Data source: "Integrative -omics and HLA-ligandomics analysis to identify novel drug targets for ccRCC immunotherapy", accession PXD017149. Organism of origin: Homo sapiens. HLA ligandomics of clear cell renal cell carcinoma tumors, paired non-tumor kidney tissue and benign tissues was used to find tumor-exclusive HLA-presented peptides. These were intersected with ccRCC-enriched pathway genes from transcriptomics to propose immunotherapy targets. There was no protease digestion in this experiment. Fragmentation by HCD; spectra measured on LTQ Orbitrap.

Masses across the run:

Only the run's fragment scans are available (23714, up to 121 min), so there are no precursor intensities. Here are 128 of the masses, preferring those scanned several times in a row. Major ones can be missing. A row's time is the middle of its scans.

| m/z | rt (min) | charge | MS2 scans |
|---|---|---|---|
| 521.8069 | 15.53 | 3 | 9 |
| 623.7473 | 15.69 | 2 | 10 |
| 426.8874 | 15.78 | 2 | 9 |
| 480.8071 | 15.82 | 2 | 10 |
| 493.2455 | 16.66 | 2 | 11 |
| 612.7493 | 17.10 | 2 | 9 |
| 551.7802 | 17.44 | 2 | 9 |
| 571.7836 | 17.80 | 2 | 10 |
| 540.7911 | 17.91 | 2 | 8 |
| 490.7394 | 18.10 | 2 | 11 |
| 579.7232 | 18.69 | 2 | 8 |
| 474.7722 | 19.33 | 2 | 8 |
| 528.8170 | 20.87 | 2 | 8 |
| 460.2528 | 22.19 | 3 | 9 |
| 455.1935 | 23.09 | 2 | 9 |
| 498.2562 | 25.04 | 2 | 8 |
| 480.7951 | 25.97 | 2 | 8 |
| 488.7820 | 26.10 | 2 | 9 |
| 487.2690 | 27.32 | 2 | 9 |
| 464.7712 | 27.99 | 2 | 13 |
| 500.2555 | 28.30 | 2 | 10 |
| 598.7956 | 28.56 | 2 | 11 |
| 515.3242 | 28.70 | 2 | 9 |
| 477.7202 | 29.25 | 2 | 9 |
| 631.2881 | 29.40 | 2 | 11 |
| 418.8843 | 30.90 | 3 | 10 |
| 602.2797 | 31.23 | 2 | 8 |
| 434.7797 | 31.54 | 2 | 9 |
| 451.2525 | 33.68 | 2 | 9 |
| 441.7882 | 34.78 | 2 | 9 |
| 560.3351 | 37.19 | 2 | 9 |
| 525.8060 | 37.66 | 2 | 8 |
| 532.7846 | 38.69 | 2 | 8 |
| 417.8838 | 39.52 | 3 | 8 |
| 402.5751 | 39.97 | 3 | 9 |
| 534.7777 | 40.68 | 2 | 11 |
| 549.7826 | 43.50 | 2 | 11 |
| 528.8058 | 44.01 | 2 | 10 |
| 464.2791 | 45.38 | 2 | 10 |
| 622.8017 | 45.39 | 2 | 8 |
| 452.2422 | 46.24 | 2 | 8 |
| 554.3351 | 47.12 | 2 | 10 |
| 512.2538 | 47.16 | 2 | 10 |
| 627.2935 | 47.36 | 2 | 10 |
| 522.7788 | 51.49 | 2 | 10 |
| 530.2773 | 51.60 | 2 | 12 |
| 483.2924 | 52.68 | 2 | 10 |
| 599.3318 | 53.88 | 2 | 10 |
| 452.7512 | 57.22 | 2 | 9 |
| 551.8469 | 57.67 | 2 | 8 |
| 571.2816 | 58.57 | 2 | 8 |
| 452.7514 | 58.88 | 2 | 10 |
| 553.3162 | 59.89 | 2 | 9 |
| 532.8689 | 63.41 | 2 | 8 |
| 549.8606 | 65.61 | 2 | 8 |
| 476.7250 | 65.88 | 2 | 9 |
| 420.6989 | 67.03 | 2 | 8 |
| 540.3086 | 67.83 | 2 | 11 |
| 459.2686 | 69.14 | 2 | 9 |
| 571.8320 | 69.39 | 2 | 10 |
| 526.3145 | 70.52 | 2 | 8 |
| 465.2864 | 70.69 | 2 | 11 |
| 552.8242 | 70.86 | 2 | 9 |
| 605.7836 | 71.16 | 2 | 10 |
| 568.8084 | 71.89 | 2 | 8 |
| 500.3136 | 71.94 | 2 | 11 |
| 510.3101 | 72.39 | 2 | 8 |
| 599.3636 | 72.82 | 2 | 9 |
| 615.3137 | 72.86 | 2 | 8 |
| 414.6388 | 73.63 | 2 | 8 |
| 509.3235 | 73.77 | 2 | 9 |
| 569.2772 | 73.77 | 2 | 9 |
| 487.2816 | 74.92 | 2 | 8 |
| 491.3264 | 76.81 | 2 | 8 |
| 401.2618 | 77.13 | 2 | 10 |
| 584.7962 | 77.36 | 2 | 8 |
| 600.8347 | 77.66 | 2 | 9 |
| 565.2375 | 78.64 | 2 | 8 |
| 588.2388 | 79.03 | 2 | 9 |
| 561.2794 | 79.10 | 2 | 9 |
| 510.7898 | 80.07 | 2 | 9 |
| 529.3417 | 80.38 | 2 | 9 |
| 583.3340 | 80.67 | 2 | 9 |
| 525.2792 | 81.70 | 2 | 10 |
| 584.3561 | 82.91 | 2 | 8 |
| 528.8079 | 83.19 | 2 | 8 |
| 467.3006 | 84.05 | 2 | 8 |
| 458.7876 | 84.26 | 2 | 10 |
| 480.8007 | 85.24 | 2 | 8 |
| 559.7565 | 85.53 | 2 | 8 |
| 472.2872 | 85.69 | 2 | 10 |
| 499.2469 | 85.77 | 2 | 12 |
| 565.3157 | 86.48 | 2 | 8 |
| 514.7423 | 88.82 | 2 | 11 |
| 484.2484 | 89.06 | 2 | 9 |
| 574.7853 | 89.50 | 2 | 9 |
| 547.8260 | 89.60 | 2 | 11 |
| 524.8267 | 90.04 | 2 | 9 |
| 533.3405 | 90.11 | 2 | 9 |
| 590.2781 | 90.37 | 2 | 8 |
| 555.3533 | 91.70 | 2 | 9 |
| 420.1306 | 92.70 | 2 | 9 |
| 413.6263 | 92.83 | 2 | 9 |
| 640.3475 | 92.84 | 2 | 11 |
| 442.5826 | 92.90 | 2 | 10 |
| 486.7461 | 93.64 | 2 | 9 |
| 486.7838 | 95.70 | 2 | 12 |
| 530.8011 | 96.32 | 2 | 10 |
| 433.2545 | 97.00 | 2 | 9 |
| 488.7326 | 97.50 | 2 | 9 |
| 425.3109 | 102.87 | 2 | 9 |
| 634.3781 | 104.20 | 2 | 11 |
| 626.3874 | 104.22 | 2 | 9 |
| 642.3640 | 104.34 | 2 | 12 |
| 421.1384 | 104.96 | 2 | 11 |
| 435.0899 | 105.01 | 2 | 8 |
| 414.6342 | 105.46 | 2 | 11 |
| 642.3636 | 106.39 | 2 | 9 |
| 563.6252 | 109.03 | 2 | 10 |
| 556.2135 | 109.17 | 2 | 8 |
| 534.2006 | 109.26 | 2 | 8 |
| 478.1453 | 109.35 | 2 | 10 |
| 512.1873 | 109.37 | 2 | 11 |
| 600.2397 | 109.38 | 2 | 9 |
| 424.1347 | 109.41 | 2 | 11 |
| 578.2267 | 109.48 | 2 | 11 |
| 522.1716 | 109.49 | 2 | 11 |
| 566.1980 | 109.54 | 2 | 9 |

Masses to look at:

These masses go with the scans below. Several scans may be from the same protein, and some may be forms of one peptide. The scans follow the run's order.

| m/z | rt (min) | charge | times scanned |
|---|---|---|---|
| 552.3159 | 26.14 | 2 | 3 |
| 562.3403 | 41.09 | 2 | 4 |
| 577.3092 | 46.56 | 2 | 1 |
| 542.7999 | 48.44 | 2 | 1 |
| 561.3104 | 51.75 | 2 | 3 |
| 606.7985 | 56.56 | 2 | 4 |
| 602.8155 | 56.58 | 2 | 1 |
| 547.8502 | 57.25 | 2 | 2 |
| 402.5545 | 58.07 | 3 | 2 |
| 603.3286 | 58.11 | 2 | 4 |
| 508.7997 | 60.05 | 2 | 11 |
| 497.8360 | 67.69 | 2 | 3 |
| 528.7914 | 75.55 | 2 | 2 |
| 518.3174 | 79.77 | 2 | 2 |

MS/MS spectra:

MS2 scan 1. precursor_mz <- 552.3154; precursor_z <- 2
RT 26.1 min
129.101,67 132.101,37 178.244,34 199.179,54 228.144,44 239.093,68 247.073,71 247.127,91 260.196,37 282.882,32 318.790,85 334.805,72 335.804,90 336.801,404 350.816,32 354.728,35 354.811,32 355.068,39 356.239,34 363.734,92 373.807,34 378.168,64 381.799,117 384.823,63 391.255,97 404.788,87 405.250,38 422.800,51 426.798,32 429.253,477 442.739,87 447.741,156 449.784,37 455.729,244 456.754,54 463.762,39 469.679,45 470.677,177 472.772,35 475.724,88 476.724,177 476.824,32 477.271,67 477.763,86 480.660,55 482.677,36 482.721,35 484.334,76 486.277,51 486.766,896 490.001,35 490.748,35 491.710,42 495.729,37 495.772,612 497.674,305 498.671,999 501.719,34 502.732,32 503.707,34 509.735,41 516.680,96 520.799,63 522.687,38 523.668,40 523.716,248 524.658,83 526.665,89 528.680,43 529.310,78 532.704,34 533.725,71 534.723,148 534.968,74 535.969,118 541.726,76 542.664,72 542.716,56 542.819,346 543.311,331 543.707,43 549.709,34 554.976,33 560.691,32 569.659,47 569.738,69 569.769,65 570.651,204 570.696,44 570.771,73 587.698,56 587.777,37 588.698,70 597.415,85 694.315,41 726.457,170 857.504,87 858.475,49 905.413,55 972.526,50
Proposed sequence: ARKKLEMDL
Probability: 0.99
From: Myosin-9 (MYH9, P35579)
Matched peaks: 132.10 = y1, 228.14 = b2, 247.13 = y2, 354.73 = b6-H2O++, 356.24 = b3, 363.73 = b6++, 378.17 = y3, 429.25 = b7++, 477.76 = b8-H2O++, 484.33 = b4, 486.77 = b8++, 543.31 = p-H2O++, 597.42 = b5, 726.46 = b6, 857.50 = b7, 858.48 = y7-H2O, 972.53 = b8

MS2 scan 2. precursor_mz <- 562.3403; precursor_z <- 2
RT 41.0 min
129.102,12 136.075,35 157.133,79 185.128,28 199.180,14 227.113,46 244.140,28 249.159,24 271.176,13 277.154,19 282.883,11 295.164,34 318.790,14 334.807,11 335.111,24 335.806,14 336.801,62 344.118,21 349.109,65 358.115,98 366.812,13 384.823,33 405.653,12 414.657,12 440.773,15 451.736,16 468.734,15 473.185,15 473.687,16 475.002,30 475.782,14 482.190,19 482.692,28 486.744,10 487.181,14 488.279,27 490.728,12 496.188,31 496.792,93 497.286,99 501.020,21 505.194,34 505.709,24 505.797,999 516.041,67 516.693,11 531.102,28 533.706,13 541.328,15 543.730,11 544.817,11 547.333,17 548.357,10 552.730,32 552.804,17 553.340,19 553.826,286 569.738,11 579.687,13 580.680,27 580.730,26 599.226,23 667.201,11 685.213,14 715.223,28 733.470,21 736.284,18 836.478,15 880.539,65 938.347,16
Proposed sequence: SRFGKFIRI
Probability: 0.99
From: Myosin-9 (MYH9, P35579) (or a close relative)
Matched peaks: 227.11 = b2-NH3, 244.14 = b2, 271.18 = y2-NH3, 440.77 = y7++, 488.28 = b8-NH3++, 496.79 = b8++, 548.36 = y4, 553.83 = p-NH3++, 733.47 = y6, 836.48 = b7, 880.54 = y7

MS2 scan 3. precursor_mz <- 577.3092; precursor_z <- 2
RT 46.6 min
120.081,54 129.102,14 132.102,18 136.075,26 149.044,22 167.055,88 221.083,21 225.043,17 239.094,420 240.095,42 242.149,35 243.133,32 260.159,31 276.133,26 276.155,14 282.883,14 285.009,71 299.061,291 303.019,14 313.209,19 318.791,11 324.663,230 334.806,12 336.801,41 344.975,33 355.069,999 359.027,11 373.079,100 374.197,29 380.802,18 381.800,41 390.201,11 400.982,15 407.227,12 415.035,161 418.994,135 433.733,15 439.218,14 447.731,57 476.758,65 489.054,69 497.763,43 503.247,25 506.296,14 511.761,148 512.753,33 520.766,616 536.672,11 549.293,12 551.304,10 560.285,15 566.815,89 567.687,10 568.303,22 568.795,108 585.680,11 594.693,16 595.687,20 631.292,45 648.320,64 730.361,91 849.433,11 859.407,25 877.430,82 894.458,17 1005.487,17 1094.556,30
Proposed sequence: RRYGDVFQI
Probability: 0.99
From: Cytochrome P450 1B1 (CYP1B1, Q16678)
Matched peaks: 120.08 = imm. F, 132.10 = y1, 136.08 = imm. Y, 242.15 = y2-H2O, 243.13 = y2-NH3, 260.16 = y2, 313.21 = b2, 324.66 = b5++, 374.20 = b6++, 390.20 = y3-NH3, 407.23 = y3, 439.22 = b7-NH3++, 447.73 = b7++, 503.25 = b8-NH3++, 506.30 = y4, 511.76 = b8++, 568.30 = p-H2O++, 568.80 = p-NH3++, 631.29 = b5-NH3, 648.32 = b5, 730.36 = b6-NH3, 877.43 = b7-NH3, 894.46 = b7, 1005.49 = b8-NH3

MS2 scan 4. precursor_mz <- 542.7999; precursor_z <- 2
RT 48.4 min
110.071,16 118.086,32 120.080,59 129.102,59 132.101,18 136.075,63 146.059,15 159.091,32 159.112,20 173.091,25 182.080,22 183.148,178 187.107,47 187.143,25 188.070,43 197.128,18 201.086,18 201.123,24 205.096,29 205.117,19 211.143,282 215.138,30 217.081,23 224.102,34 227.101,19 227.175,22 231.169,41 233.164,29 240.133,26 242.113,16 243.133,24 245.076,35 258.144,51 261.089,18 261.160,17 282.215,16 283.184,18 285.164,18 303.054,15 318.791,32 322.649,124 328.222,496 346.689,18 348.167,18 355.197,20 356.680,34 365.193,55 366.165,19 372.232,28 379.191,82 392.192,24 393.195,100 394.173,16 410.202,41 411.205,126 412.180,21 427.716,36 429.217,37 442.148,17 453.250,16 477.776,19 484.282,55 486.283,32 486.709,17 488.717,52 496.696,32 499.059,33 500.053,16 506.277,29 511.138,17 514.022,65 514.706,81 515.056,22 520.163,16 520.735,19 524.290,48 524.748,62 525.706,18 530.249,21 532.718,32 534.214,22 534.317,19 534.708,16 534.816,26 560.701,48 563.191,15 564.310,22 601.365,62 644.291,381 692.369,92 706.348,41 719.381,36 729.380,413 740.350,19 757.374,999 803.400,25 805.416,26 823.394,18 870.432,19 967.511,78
Proposed sequence: RQMNNIPLV
Probability: 0.90
From: Kelch repeat and BTB domain-containing protein 6 (KBTBD6, Q86V97)
Matched peaks: 118.09 = y1, 231.17 = y2, 285.16 = b2, 322.65 = b5++, 328.22 = y3, 379.19 = b6++, 427.72 = b7++, 530.25 = b4, 644.29 = b5, 729.38 = a6, 740.35 = b6-NH3, 757.37 = b6, 967.51 = b8

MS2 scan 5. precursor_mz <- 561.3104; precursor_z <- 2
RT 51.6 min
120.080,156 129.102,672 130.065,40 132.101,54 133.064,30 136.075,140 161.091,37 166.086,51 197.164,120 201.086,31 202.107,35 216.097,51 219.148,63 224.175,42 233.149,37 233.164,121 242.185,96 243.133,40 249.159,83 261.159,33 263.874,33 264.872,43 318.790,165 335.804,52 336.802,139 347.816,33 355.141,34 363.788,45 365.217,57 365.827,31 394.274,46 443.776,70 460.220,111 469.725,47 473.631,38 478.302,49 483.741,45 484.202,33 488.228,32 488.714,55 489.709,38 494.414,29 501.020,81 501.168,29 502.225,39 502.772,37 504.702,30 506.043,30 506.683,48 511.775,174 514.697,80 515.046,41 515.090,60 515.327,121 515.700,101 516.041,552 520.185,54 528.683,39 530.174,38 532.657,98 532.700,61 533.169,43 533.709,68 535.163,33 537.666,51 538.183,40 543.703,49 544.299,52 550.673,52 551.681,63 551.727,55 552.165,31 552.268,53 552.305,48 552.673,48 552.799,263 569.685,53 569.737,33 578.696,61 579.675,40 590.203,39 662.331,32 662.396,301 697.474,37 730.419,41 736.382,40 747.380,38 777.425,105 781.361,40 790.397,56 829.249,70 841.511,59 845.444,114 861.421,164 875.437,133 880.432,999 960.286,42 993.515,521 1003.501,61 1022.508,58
Proposed sequence: KICDFGLARV
Probability: 0.99
From: Mitogen-activated protein kinase 1 (MAPK1, P28482) (or a close relative)
Matched peaks: 120.08 = imm. F, 224.18 = b2-H2O, 242.19 = b2, 460.22 = b4, 502.77 = b9++, 515.33 = y5, 552.31 = p-H2O++, 552.80 = p-NH3++, 662.40 = y6, 777.43 = y7, 880.43 = y8, 993.52 = y9

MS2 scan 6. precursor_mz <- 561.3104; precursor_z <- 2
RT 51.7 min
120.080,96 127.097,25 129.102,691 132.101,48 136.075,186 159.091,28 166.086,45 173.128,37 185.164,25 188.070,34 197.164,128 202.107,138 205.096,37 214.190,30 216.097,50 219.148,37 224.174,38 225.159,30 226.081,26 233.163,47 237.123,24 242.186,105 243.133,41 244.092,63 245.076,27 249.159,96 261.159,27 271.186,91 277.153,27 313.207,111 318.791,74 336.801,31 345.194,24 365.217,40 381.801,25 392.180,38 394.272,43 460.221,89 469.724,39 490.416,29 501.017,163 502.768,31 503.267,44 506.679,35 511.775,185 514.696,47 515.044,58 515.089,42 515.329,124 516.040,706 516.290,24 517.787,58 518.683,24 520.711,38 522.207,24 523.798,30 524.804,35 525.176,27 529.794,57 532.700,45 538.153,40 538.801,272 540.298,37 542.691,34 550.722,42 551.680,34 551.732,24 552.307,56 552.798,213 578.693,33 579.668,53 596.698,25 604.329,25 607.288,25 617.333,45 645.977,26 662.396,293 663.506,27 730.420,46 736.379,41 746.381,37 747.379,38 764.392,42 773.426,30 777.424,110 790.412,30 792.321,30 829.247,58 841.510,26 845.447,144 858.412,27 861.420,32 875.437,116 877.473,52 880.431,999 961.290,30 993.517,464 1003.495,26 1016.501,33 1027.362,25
Same precursor as scan 5 and at about the same time. Shared peaks include scan 5's b2, b4, b9++, y5, y6, y7, y8 and y9.
Proposed sequence: KICDFGLARV
Probability: 0.99
From: Mitogen-activated protein kinase 1 (MAPK1, P28482) (or a close relative)
Matched peaks: 120.08 = imm. F, 214.19 = a2, 224.17 = b2-H2O, 225.16 = b2-NH3, 242.19 = b2, 345.19 = b3, 460.22 = b4, 502.77 = b9++, 515.33 = y5, 552.31 = p-H2O++, 552.80 = p-NH3++, 607.29 = b5, 662.40 = y6, 777.42 = y7, 880.43 = y8, 993.52 = y9

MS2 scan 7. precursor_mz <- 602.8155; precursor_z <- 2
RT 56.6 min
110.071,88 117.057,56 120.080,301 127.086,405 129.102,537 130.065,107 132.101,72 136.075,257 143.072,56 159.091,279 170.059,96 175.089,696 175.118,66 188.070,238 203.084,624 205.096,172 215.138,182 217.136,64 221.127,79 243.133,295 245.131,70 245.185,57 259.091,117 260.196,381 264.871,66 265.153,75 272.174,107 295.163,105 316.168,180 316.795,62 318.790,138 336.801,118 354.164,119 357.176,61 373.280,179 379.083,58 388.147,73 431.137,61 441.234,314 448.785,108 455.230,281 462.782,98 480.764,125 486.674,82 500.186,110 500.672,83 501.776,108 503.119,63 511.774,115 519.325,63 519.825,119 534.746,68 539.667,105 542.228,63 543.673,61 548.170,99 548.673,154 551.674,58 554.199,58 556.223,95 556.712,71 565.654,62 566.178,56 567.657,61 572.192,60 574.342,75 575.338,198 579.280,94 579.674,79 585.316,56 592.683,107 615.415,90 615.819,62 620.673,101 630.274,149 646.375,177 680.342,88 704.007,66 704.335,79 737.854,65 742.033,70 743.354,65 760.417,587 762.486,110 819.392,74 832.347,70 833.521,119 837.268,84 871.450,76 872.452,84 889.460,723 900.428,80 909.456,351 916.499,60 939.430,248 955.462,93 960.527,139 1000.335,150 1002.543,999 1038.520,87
Proposed sequence: AMLENASDIKL
Probability: 0.99
From: ATP-binding cassette sub-family F member 1 (ABCF1, Q8NE71)
Matched peaks: 132.10 = y1, 175.09 = a2, 203.08 = b2, 260.20 = y2, 316.17 = b3, 357.18 = int. LEN, 373.28 = y3, 388.15 = int. NASD, 501.78 = y9++, 542.23 = b5-NH3, 575.34 = y5, 646.38 = y6, 760.42 = y7, 832.35 = b8, 871.45 = y8-H2O, 872.45 = y8-H2O isotope, 889.46 = y8, 1002.54 = y9

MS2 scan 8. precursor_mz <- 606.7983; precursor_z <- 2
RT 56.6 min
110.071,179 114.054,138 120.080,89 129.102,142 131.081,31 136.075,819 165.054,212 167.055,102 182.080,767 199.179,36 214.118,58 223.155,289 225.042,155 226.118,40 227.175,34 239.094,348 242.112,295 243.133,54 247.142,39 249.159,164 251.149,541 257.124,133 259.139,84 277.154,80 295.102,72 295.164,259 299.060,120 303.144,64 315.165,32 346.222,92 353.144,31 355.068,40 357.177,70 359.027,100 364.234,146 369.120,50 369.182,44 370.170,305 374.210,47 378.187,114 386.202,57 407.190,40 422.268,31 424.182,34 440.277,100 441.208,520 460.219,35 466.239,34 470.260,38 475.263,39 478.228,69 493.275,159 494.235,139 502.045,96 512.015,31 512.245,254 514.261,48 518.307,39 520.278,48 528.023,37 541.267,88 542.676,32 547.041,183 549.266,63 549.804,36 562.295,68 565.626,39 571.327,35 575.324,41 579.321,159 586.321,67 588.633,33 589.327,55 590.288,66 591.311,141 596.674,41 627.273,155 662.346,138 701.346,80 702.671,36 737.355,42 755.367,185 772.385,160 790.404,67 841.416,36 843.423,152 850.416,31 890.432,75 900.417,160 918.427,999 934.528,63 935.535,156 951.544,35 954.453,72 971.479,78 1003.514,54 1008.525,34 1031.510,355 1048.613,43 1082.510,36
Proposed sequence: (+42.01)-AQQAADKYLY
Probability: 0.99
From: Myosin-9 (MYH9, P35579)
Matched peaks: 114.05 = b1, 136.08 = imm. Y, 182.08 = y1, 214.12 = a2, 242.11 = b2, 257.12 = int. QQ, 277.15 = y2-H2O, 295.16 = y2, 315.17 = int. ADK, 353.14 = b3-NH3, 369.18 = b7-H2O++, 370.17 = b3, 378.19 = b7++, 386.20 = int. AADK, 407.19 = int. DKY, 424.18 = b4-NH3, 441.21 = b4, 478.23 = int. ADKY, 494.24 = b5-H2O, 512.25 = b5, 520.28 = int. DKYL, 541.27 = y9-H2O++, 586.32 = y4, 627.27 = b6, 701.35 = y5, 737.36 = b7-H2O, 755.37 = b7, 772.39 = y6, 843.42 = y7, 890.43 = a8, 900.42 = b8-H2O, 918.43 = b8, 954.45 = y8-NH3, 971.48 = y8, 1003.51 = a9, 1031.51 = b9, 1082.51 = y9-NH3

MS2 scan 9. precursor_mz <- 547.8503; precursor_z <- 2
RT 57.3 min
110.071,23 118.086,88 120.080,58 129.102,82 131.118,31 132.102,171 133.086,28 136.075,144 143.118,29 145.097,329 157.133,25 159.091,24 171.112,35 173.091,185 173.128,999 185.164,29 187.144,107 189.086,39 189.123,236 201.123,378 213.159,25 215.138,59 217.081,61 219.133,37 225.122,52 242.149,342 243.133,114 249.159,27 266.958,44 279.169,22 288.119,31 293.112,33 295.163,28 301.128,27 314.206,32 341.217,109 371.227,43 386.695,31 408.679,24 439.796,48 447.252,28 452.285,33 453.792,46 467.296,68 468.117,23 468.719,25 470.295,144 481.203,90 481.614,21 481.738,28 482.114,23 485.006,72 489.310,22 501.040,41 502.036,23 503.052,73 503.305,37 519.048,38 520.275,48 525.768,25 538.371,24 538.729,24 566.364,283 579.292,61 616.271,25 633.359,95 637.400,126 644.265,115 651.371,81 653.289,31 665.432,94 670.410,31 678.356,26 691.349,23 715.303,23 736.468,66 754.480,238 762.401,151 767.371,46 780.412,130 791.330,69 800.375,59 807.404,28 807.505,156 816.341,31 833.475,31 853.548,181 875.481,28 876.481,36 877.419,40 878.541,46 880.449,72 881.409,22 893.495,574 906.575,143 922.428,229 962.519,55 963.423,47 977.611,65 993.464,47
Proposed sequence: IQVPKGALVAV
Probability: 0.98
From: ATP-binding cassette sub-family C member 3 (ABCC3, O15438)
Matched peaks: 118.09 = y1, 171.11 = y2-H2O, 189.12 = y2, 225.12 = b2-NH3, 242.15 = b2, 341.22 = b3, 453.79 = b9++, 467.30 = int. PKGAL, 489.31 = b10++, 538.37 = a5, 566.36 = b5, 754.48 = y8, 807.51 = b8, 853.55 = y9, 906.58 = b9, 977.61 = b10
Further peaks fit a co-eluting peptide: TVLEKVYEL, charge 2, m/z 547.31; its peaks: 132.10 = y1, 201.12 = b2, 314.21 = b3, 651.37 = y5, 670.41 = b6, 780.41 = y6, 833.48 = b7, 893.50 = y7, 962.52 = b8

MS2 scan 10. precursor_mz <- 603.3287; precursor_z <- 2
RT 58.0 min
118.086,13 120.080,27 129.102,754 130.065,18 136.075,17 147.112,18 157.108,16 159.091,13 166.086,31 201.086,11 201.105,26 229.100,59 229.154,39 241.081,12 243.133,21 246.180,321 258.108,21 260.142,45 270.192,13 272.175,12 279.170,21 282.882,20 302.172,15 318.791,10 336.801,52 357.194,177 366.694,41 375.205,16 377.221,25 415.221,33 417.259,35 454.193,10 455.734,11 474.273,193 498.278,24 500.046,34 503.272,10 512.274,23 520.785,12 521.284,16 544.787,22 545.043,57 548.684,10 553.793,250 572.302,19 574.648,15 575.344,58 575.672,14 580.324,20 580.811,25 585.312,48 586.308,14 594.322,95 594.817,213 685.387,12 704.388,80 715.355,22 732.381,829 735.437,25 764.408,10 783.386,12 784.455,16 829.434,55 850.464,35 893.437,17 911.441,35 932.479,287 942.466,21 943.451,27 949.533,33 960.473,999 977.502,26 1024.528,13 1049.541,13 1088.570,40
Proposed sequence: RLFWEPMKV
Probability: 0.99
From: Glutathione peroxidase 3 (GPX3, P22352)
Matched peaks: 118.09 = y1, 120.08 = imm. F, 159.09 = imm. W, 201.11 = int. PM-CO, 229.10 = int. PM, 229.15 = y2-NH3, 246.18 = y2, 260.14 = int. MK, 270.19 = b2, 302.17 = b4++, 357.19 = int. PMK, 366.69 = b5++, 377.22 = y3, 415.22 = b6++, 417.26 = b3, 474.27 = y4, 544.79 = b8++, 586.31 = b4-NH3, 594.32 = p-H2O++, 594.82 = p-NH3++, 704.39 = a5, 715.36 = b5-NH3, 732.38 = b5, 829.43 = b6, 932.48 = a7, 942.47 = b7-H2O, 943.45 = b7-NH3, 960.47 = b7, 1049.54 = y8, 1088.57 = b8

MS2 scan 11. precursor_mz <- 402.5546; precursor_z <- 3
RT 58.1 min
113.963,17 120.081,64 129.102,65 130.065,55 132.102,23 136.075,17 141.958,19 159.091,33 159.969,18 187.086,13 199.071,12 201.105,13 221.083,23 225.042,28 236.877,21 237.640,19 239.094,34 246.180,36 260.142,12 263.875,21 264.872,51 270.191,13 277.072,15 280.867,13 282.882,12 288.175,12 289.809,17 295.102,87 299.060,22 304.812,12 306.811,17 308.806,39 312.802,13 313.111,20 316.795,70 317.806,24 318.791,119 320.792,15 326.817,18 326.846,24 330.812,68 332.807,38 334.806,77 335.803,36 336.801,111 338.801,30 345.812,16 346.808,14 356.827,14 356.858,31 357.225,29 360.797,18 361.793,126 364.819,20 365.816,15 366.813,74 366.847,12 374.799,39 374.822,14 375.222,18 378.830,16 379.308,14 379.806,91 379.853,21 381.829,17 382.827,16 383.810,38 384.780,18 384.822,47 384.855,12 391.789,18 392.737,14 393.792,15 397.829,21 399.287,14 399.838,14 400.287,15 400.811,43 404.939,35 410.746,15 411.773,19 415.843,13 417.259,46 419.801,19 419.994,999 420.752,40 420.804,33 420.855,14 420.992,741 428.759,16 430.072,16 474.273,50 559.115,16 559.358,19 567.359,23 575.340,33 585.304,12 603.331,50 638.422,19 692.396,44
Same neutral mass as scan 10, at another charge and at about the same time. The peaks in common include that scan's b2, b3, y2 and y4.
Proposed sequence: RLFWEPMKV
Probability: 0.90
From: Glutathione peroxidase 3 (GPX3, P22352)
Matched peaks: 120.08 = imm. F, 159.09 = imm. W, 237.64 = y4++, 246.18 = y2, 270.19 = b2, 417.26 = b3, 474.27 = y4, 585.30 = y5-H2O

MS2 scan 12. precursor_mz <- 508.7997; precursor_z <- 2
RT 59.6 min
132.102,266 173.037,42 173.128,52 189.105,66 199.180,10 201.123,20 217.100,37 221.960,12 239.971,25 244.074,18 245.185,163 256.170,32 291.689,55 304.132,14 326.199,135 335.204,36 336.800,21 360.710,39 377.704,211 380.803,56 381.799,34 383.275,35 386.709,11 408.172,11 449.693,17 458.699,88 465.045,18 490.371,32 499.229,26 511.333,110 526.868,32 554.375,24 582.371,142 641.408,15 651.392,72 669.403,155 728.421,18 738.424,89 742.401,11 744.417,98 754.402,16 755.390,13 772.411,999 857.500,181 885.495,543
Proposed sequence: RLLQASCLL
Probability: 0.99
From: Glutathione peroxidase 3 (GPX3, P22352)
Matched peaks: 132.10 = y1, 189.11 = int. CL-CO, 217.10 = int. CL, 245.19 = y2, 256.17 = b4++, 291.69 = b5++, 304.13 = int. SCL, 326.20 = b6-H2O++, 335.20 = b6++, 377.70 = b7-H2O++, 383.28 = b3, 386.71 = b7++, 511.33 = b4, 554.38 = a5, 582.37 = b5, 641.41 = a6, 651.39 = b6-H2O, 669.40 = b6, 744.42 = a7, 754.40 = b7-H2O, 755.39 = b7-NH3, 772.41 = b7, 857.50 = a8, 885.50 = b8

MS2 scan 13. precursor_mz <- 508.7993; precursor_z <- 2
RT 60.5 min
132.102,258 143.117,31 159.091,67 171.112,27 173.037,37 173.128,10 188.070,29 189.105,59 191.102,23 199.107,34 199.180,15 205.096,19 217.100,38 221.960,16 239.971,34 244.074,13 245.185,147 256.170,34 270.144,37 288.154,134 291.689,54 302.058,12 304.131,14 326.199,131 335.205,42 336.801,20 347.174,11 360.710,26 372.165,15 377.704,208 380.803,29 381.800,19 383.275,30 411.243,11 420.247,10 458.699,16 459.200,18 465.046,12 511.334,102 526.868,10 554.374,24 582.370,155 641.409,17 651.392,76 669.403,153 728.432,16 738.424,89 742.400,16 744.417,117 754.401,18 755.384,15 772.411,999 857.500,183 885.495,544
The same precursor as scan 12. The peaks in common include that scan's b5, b5++, b6, b6++, b7, b8, y1 and y2.
Proposed sequence: RLLQASCLL
Probability: 0.99
From: Glutathione peroxidase 3 (GPX3, P22352)
Matched peaks: 132.10 = y1, 189.11 = int. CL-CO, 217.10 = int. CL, 245.19 = y2, 256.17 = b4++, 291.69 = b5++, 304.13 = int. SCL, 326.20 = b6-H2O++, 335.21 = b6++, 377.70 = b7-H2O++, 383.28 = b3, 511.33 = b4, 554.37 = a5, 582.37 = b5, 641.41 = a6, 651.39 = b6-H2O, 669.40 = b6, 744.42 = a7, 754.40 = b7-H2O, 755.38 = b7-NH3, 772.41 = b7, 857.50 = a8, 885.50 = b8

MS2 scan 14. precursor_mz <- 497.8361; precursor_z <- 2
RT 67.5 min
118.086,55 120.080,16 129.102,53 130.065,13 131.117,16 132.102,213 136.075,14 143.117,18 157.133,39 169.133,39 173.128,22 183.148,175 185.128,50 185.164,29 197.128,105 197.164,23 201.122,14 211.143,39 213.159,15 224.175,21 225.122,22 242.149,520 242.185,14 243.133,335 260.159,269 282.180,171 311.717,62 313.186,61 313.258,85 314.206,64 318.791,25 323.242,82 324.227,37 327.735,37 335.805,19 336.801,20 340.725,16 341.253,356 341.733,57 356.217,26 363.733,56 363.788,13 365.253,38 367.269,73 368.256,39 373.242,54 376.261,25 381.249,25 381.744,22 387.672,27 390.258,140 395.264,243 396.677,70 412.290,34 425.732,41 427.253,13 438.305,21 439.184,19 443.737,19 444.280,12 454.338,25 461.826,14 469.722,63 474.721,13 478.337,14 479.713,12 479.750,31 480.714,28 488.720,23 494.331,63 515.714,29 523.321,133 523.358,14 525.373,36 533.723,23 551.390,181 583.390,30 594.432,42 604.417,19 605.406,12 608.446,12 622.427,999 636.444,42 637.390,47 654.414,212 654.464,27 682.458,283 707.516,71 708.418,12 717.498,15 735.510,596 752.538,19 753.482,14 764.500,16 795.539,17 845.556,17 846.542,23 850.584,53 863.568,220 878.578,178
Proposed sequence: KIVPIAIQL
Probability: 0.99
From: Polyunsaturated fatty acid 5-lipoxygenase (ALOX5, P09917)
Matched peaks: 132.10 = y1, 157.13 = int. IA-CO, 169.13 = int. VP-CO, 185.13 = int. IA, 185.16 = int. IV-CO, 197.13 = int. VP, 211.14 = b4-NH3++, 213.16 = int. IV, 224.18 = b2-H2O, 242.15 = y2-H2O, 242.19 = b2, 243.13 = y2-NH3, 260.16 = y2, 282.18 = int. PIA, 311.72 = b6++, 313.19 = int. AIQ, 313.26 = a3, 323.24 = b3-H2O, 324.23 = b3-NH3, 341.25 = b3, 356.22 = y3-NH3, 368.26 = b7++, 373.24 = y3, 381.25 = int. VPIA, 395.26 = int. PIAI, 427.25 = y4-NH3, 438.31 = b4, 444.28 = y4, 523.32 = int. PIAIQ, 551.39 = b5, 594.43 = a6, 604.42 = b6-H2O, 622.43 = b6, 637.39 = y6-NH3, 654.41 = y6, 707.52 = a7, 717.50 = b7-H2O, 735.51 = b7, 753.48 = y7, 845.56 = b8-H2O, 846.54 = b8-NH3, 863.57 = b8
Further peaks fit a co-eluting peptide: SLIRIVPVV, charge 2, m/z 498.33; its peaks: 118.09 = y1, 201.12 = b2, 314.21 = b3, 583.39 = b5, 682.46 = b6, 795.54 = y7, 878.58 = b8

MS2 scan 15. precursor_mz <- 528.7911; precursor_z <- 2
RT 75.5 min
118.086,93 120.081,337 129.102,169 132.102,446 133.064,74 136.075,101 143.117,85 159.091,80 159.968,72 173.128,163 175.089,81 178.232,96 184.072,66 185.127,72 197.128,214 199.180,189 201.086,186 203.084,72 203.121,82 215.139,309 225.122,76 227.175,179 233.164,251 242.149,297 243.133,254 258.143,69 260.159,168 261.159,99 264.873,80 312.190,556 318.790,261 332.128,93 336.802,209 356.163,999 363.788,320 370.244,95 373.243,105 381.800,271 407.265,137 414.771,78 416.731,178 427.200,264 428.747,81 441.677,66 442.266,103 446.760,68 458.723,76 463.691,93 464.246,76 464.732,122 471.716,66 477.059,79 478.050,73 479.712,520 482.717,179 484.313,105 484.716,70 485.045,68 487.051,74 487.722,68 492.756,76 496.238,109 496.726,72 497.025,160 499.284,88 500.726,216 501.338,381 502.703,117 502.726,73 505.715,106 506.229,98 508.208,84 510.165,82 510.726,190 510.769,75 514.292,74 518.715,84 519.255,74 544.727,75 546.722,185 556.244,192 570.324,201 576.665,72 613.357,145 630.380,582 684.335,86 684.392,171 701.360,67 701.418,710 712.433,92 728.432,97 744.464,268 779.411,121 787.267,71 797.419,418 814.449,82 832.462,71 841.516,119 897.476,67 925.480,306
Proposed sequence: (-17.03)-QLMAEKLQL
Probability: 0.99
From: Myosin-9 (MYH9, P35579)
Matched peaks: 132.10 = y1, 197.13 = a2, 225.12 = b2, 242.15 = y2-H2O, 243.13 = y2-NH3, 260.16 = y2, 332.13 = int. MAE, 356.16 = b3, 370.24 = int. KLQ, 373.24 = y3, 416.73 = y7++, 427.20 = b4, 442.27 = int. AEKL, 484.31 = y4-NH3, 499.28 = int. EKLQ, 501.34 = y4, 556.24 = b5, 613.36 = y5-NH3, 630.38 = y5, 684.34 = b6, 684.39 = y6-NH3, 701.42 = y6, 779.41 = b7-H2O, 797.42 = b7, 814.45 = y7-H2O, 832.46 = y7, 925.48 = b8

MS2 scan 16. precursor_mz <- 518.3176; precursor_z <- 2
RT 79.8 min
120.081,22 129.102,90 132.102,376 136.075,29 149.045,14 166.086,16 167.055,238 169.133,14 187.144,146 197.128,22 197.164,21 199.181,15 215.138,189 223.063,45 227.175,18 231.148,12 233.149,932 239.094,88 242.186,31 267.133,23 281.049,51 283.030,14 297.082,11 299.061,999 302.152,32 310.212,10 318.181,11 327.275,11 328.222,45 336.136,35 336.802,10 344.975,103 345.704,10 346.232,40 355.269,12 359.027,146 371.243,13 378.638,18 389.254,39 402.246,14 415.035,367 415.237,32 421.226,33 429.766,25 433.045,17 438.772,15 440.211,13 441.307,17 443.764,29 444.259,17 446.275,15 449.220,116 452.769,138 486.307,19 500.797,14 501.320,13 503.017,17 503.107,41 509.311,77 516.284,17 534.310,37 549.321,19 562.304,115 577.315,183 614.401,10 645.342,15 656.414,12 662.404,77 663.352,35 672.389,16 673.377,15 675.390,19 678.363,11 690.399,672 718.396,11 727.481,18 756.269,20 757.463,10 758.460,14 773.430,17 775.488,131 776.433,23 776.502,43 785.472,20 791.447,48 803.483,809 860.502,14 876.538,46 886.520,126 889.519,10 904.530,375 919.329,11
Proposed sequence: KLFGMIITI
Probability: 0.99
From: Protein transport protein Sec61 subunit alpha isoform 1 (SEC61A1, P61619) (or a close relative)
Matched peaks: 120.08 = imm. F, 132.10 = y1, 199.18 = int. II-CO, 215.14 = y2-H2O, 227.18 = int. II, 233.15 = y2, 242.19 = b2, 302.15 = int. GMI, 318.18 = int. LFG, 328.22 = y3-H2O, 336.14 = int. FGM, 345.70 = b6++, 346.23 = y3, 371.24 = b3-H2O, 389.25 = b3, 402.25 = b7++, 415.24 = int. GMII, 441.31 = y4-H2O, 443.76 = b8-H2O++, 444.26 = b8-NH3++, 446.28 = b4, 449.22 = int. LFGM, 452.77 = b8++, 509.31 = p-H2O++, 549.32 = a5, 577.32 = b5, 662.40 = a6, 672.39 = b6-H2O, 673.38 = b6-NH3, 690.40 = b6, 775.49 = a7, 776.43 = y7-H2O, 785.47 = b7-H2O, 803.48 = b7, 876.54 = a8, 886.52 = b8-H2O, 889.52 = y8-H2O, 904.53 = b8

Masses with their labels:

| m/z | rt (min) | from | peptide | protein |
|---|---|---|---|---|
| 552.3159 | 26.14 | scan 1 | ARKKLEMDL | MYH9 |
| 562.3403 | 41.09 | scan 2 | SRFGKFIRI | MYH9 (or a close relative) |
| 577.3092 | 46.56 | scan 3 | RRYGDVFQI | CYP1B1 |
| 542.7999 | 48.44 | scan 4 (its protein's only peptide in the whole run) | RQMNNIPLV | KBTBD6 (rests on one peptide) |
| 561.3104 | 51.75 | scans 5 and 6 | KICDFGLARV | MAPK1 (or a close relative) |
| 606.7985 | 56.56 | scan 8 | (+42.01)-AQQAADKYLY | MYH9 |
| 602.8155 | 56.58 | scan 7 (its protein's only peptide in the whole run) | AMLENASDIKL | ABCF1 (rests on one peptide) |
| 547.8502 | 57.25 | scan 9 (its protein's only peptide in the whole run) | IQVPKGALVAV | ABCC3 (rests on one peptide) |
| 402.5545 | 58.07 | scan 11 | RLFWEPMKV | GPX3 |
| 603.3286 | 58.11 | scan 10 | RLFWEPMKV | GPX3 |
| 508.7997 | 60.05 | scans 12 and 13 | RLLQASCLL | GPX3 |
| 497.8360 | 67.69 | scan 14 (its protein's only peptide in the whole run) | KIVPIAIQL | ALOX5 (rests on one peptide) |
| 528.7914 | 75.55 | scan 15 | (-17.03)-QLMAEKLQL | MYH9 |
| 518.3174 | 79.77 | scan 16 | KLFGMIITI | SEC61A1 (or a close relative) |

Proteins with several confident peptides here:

- Scans 1, 2, 8 and 15: 4 peptides of Myosin-9 (MYH9, P35579). These scans cover residues 2-11, 233-241, 877-885 and 1611-1619 of its 1960 residues. 1 of the peptides could also come from a close relative.
- Scans 10, 11, 12 and 13: 2 peptides of Glutathione peroxidase 3 (GPX3, P22352). These scans cover residues 3-11 and 168-176 of its 226 residues.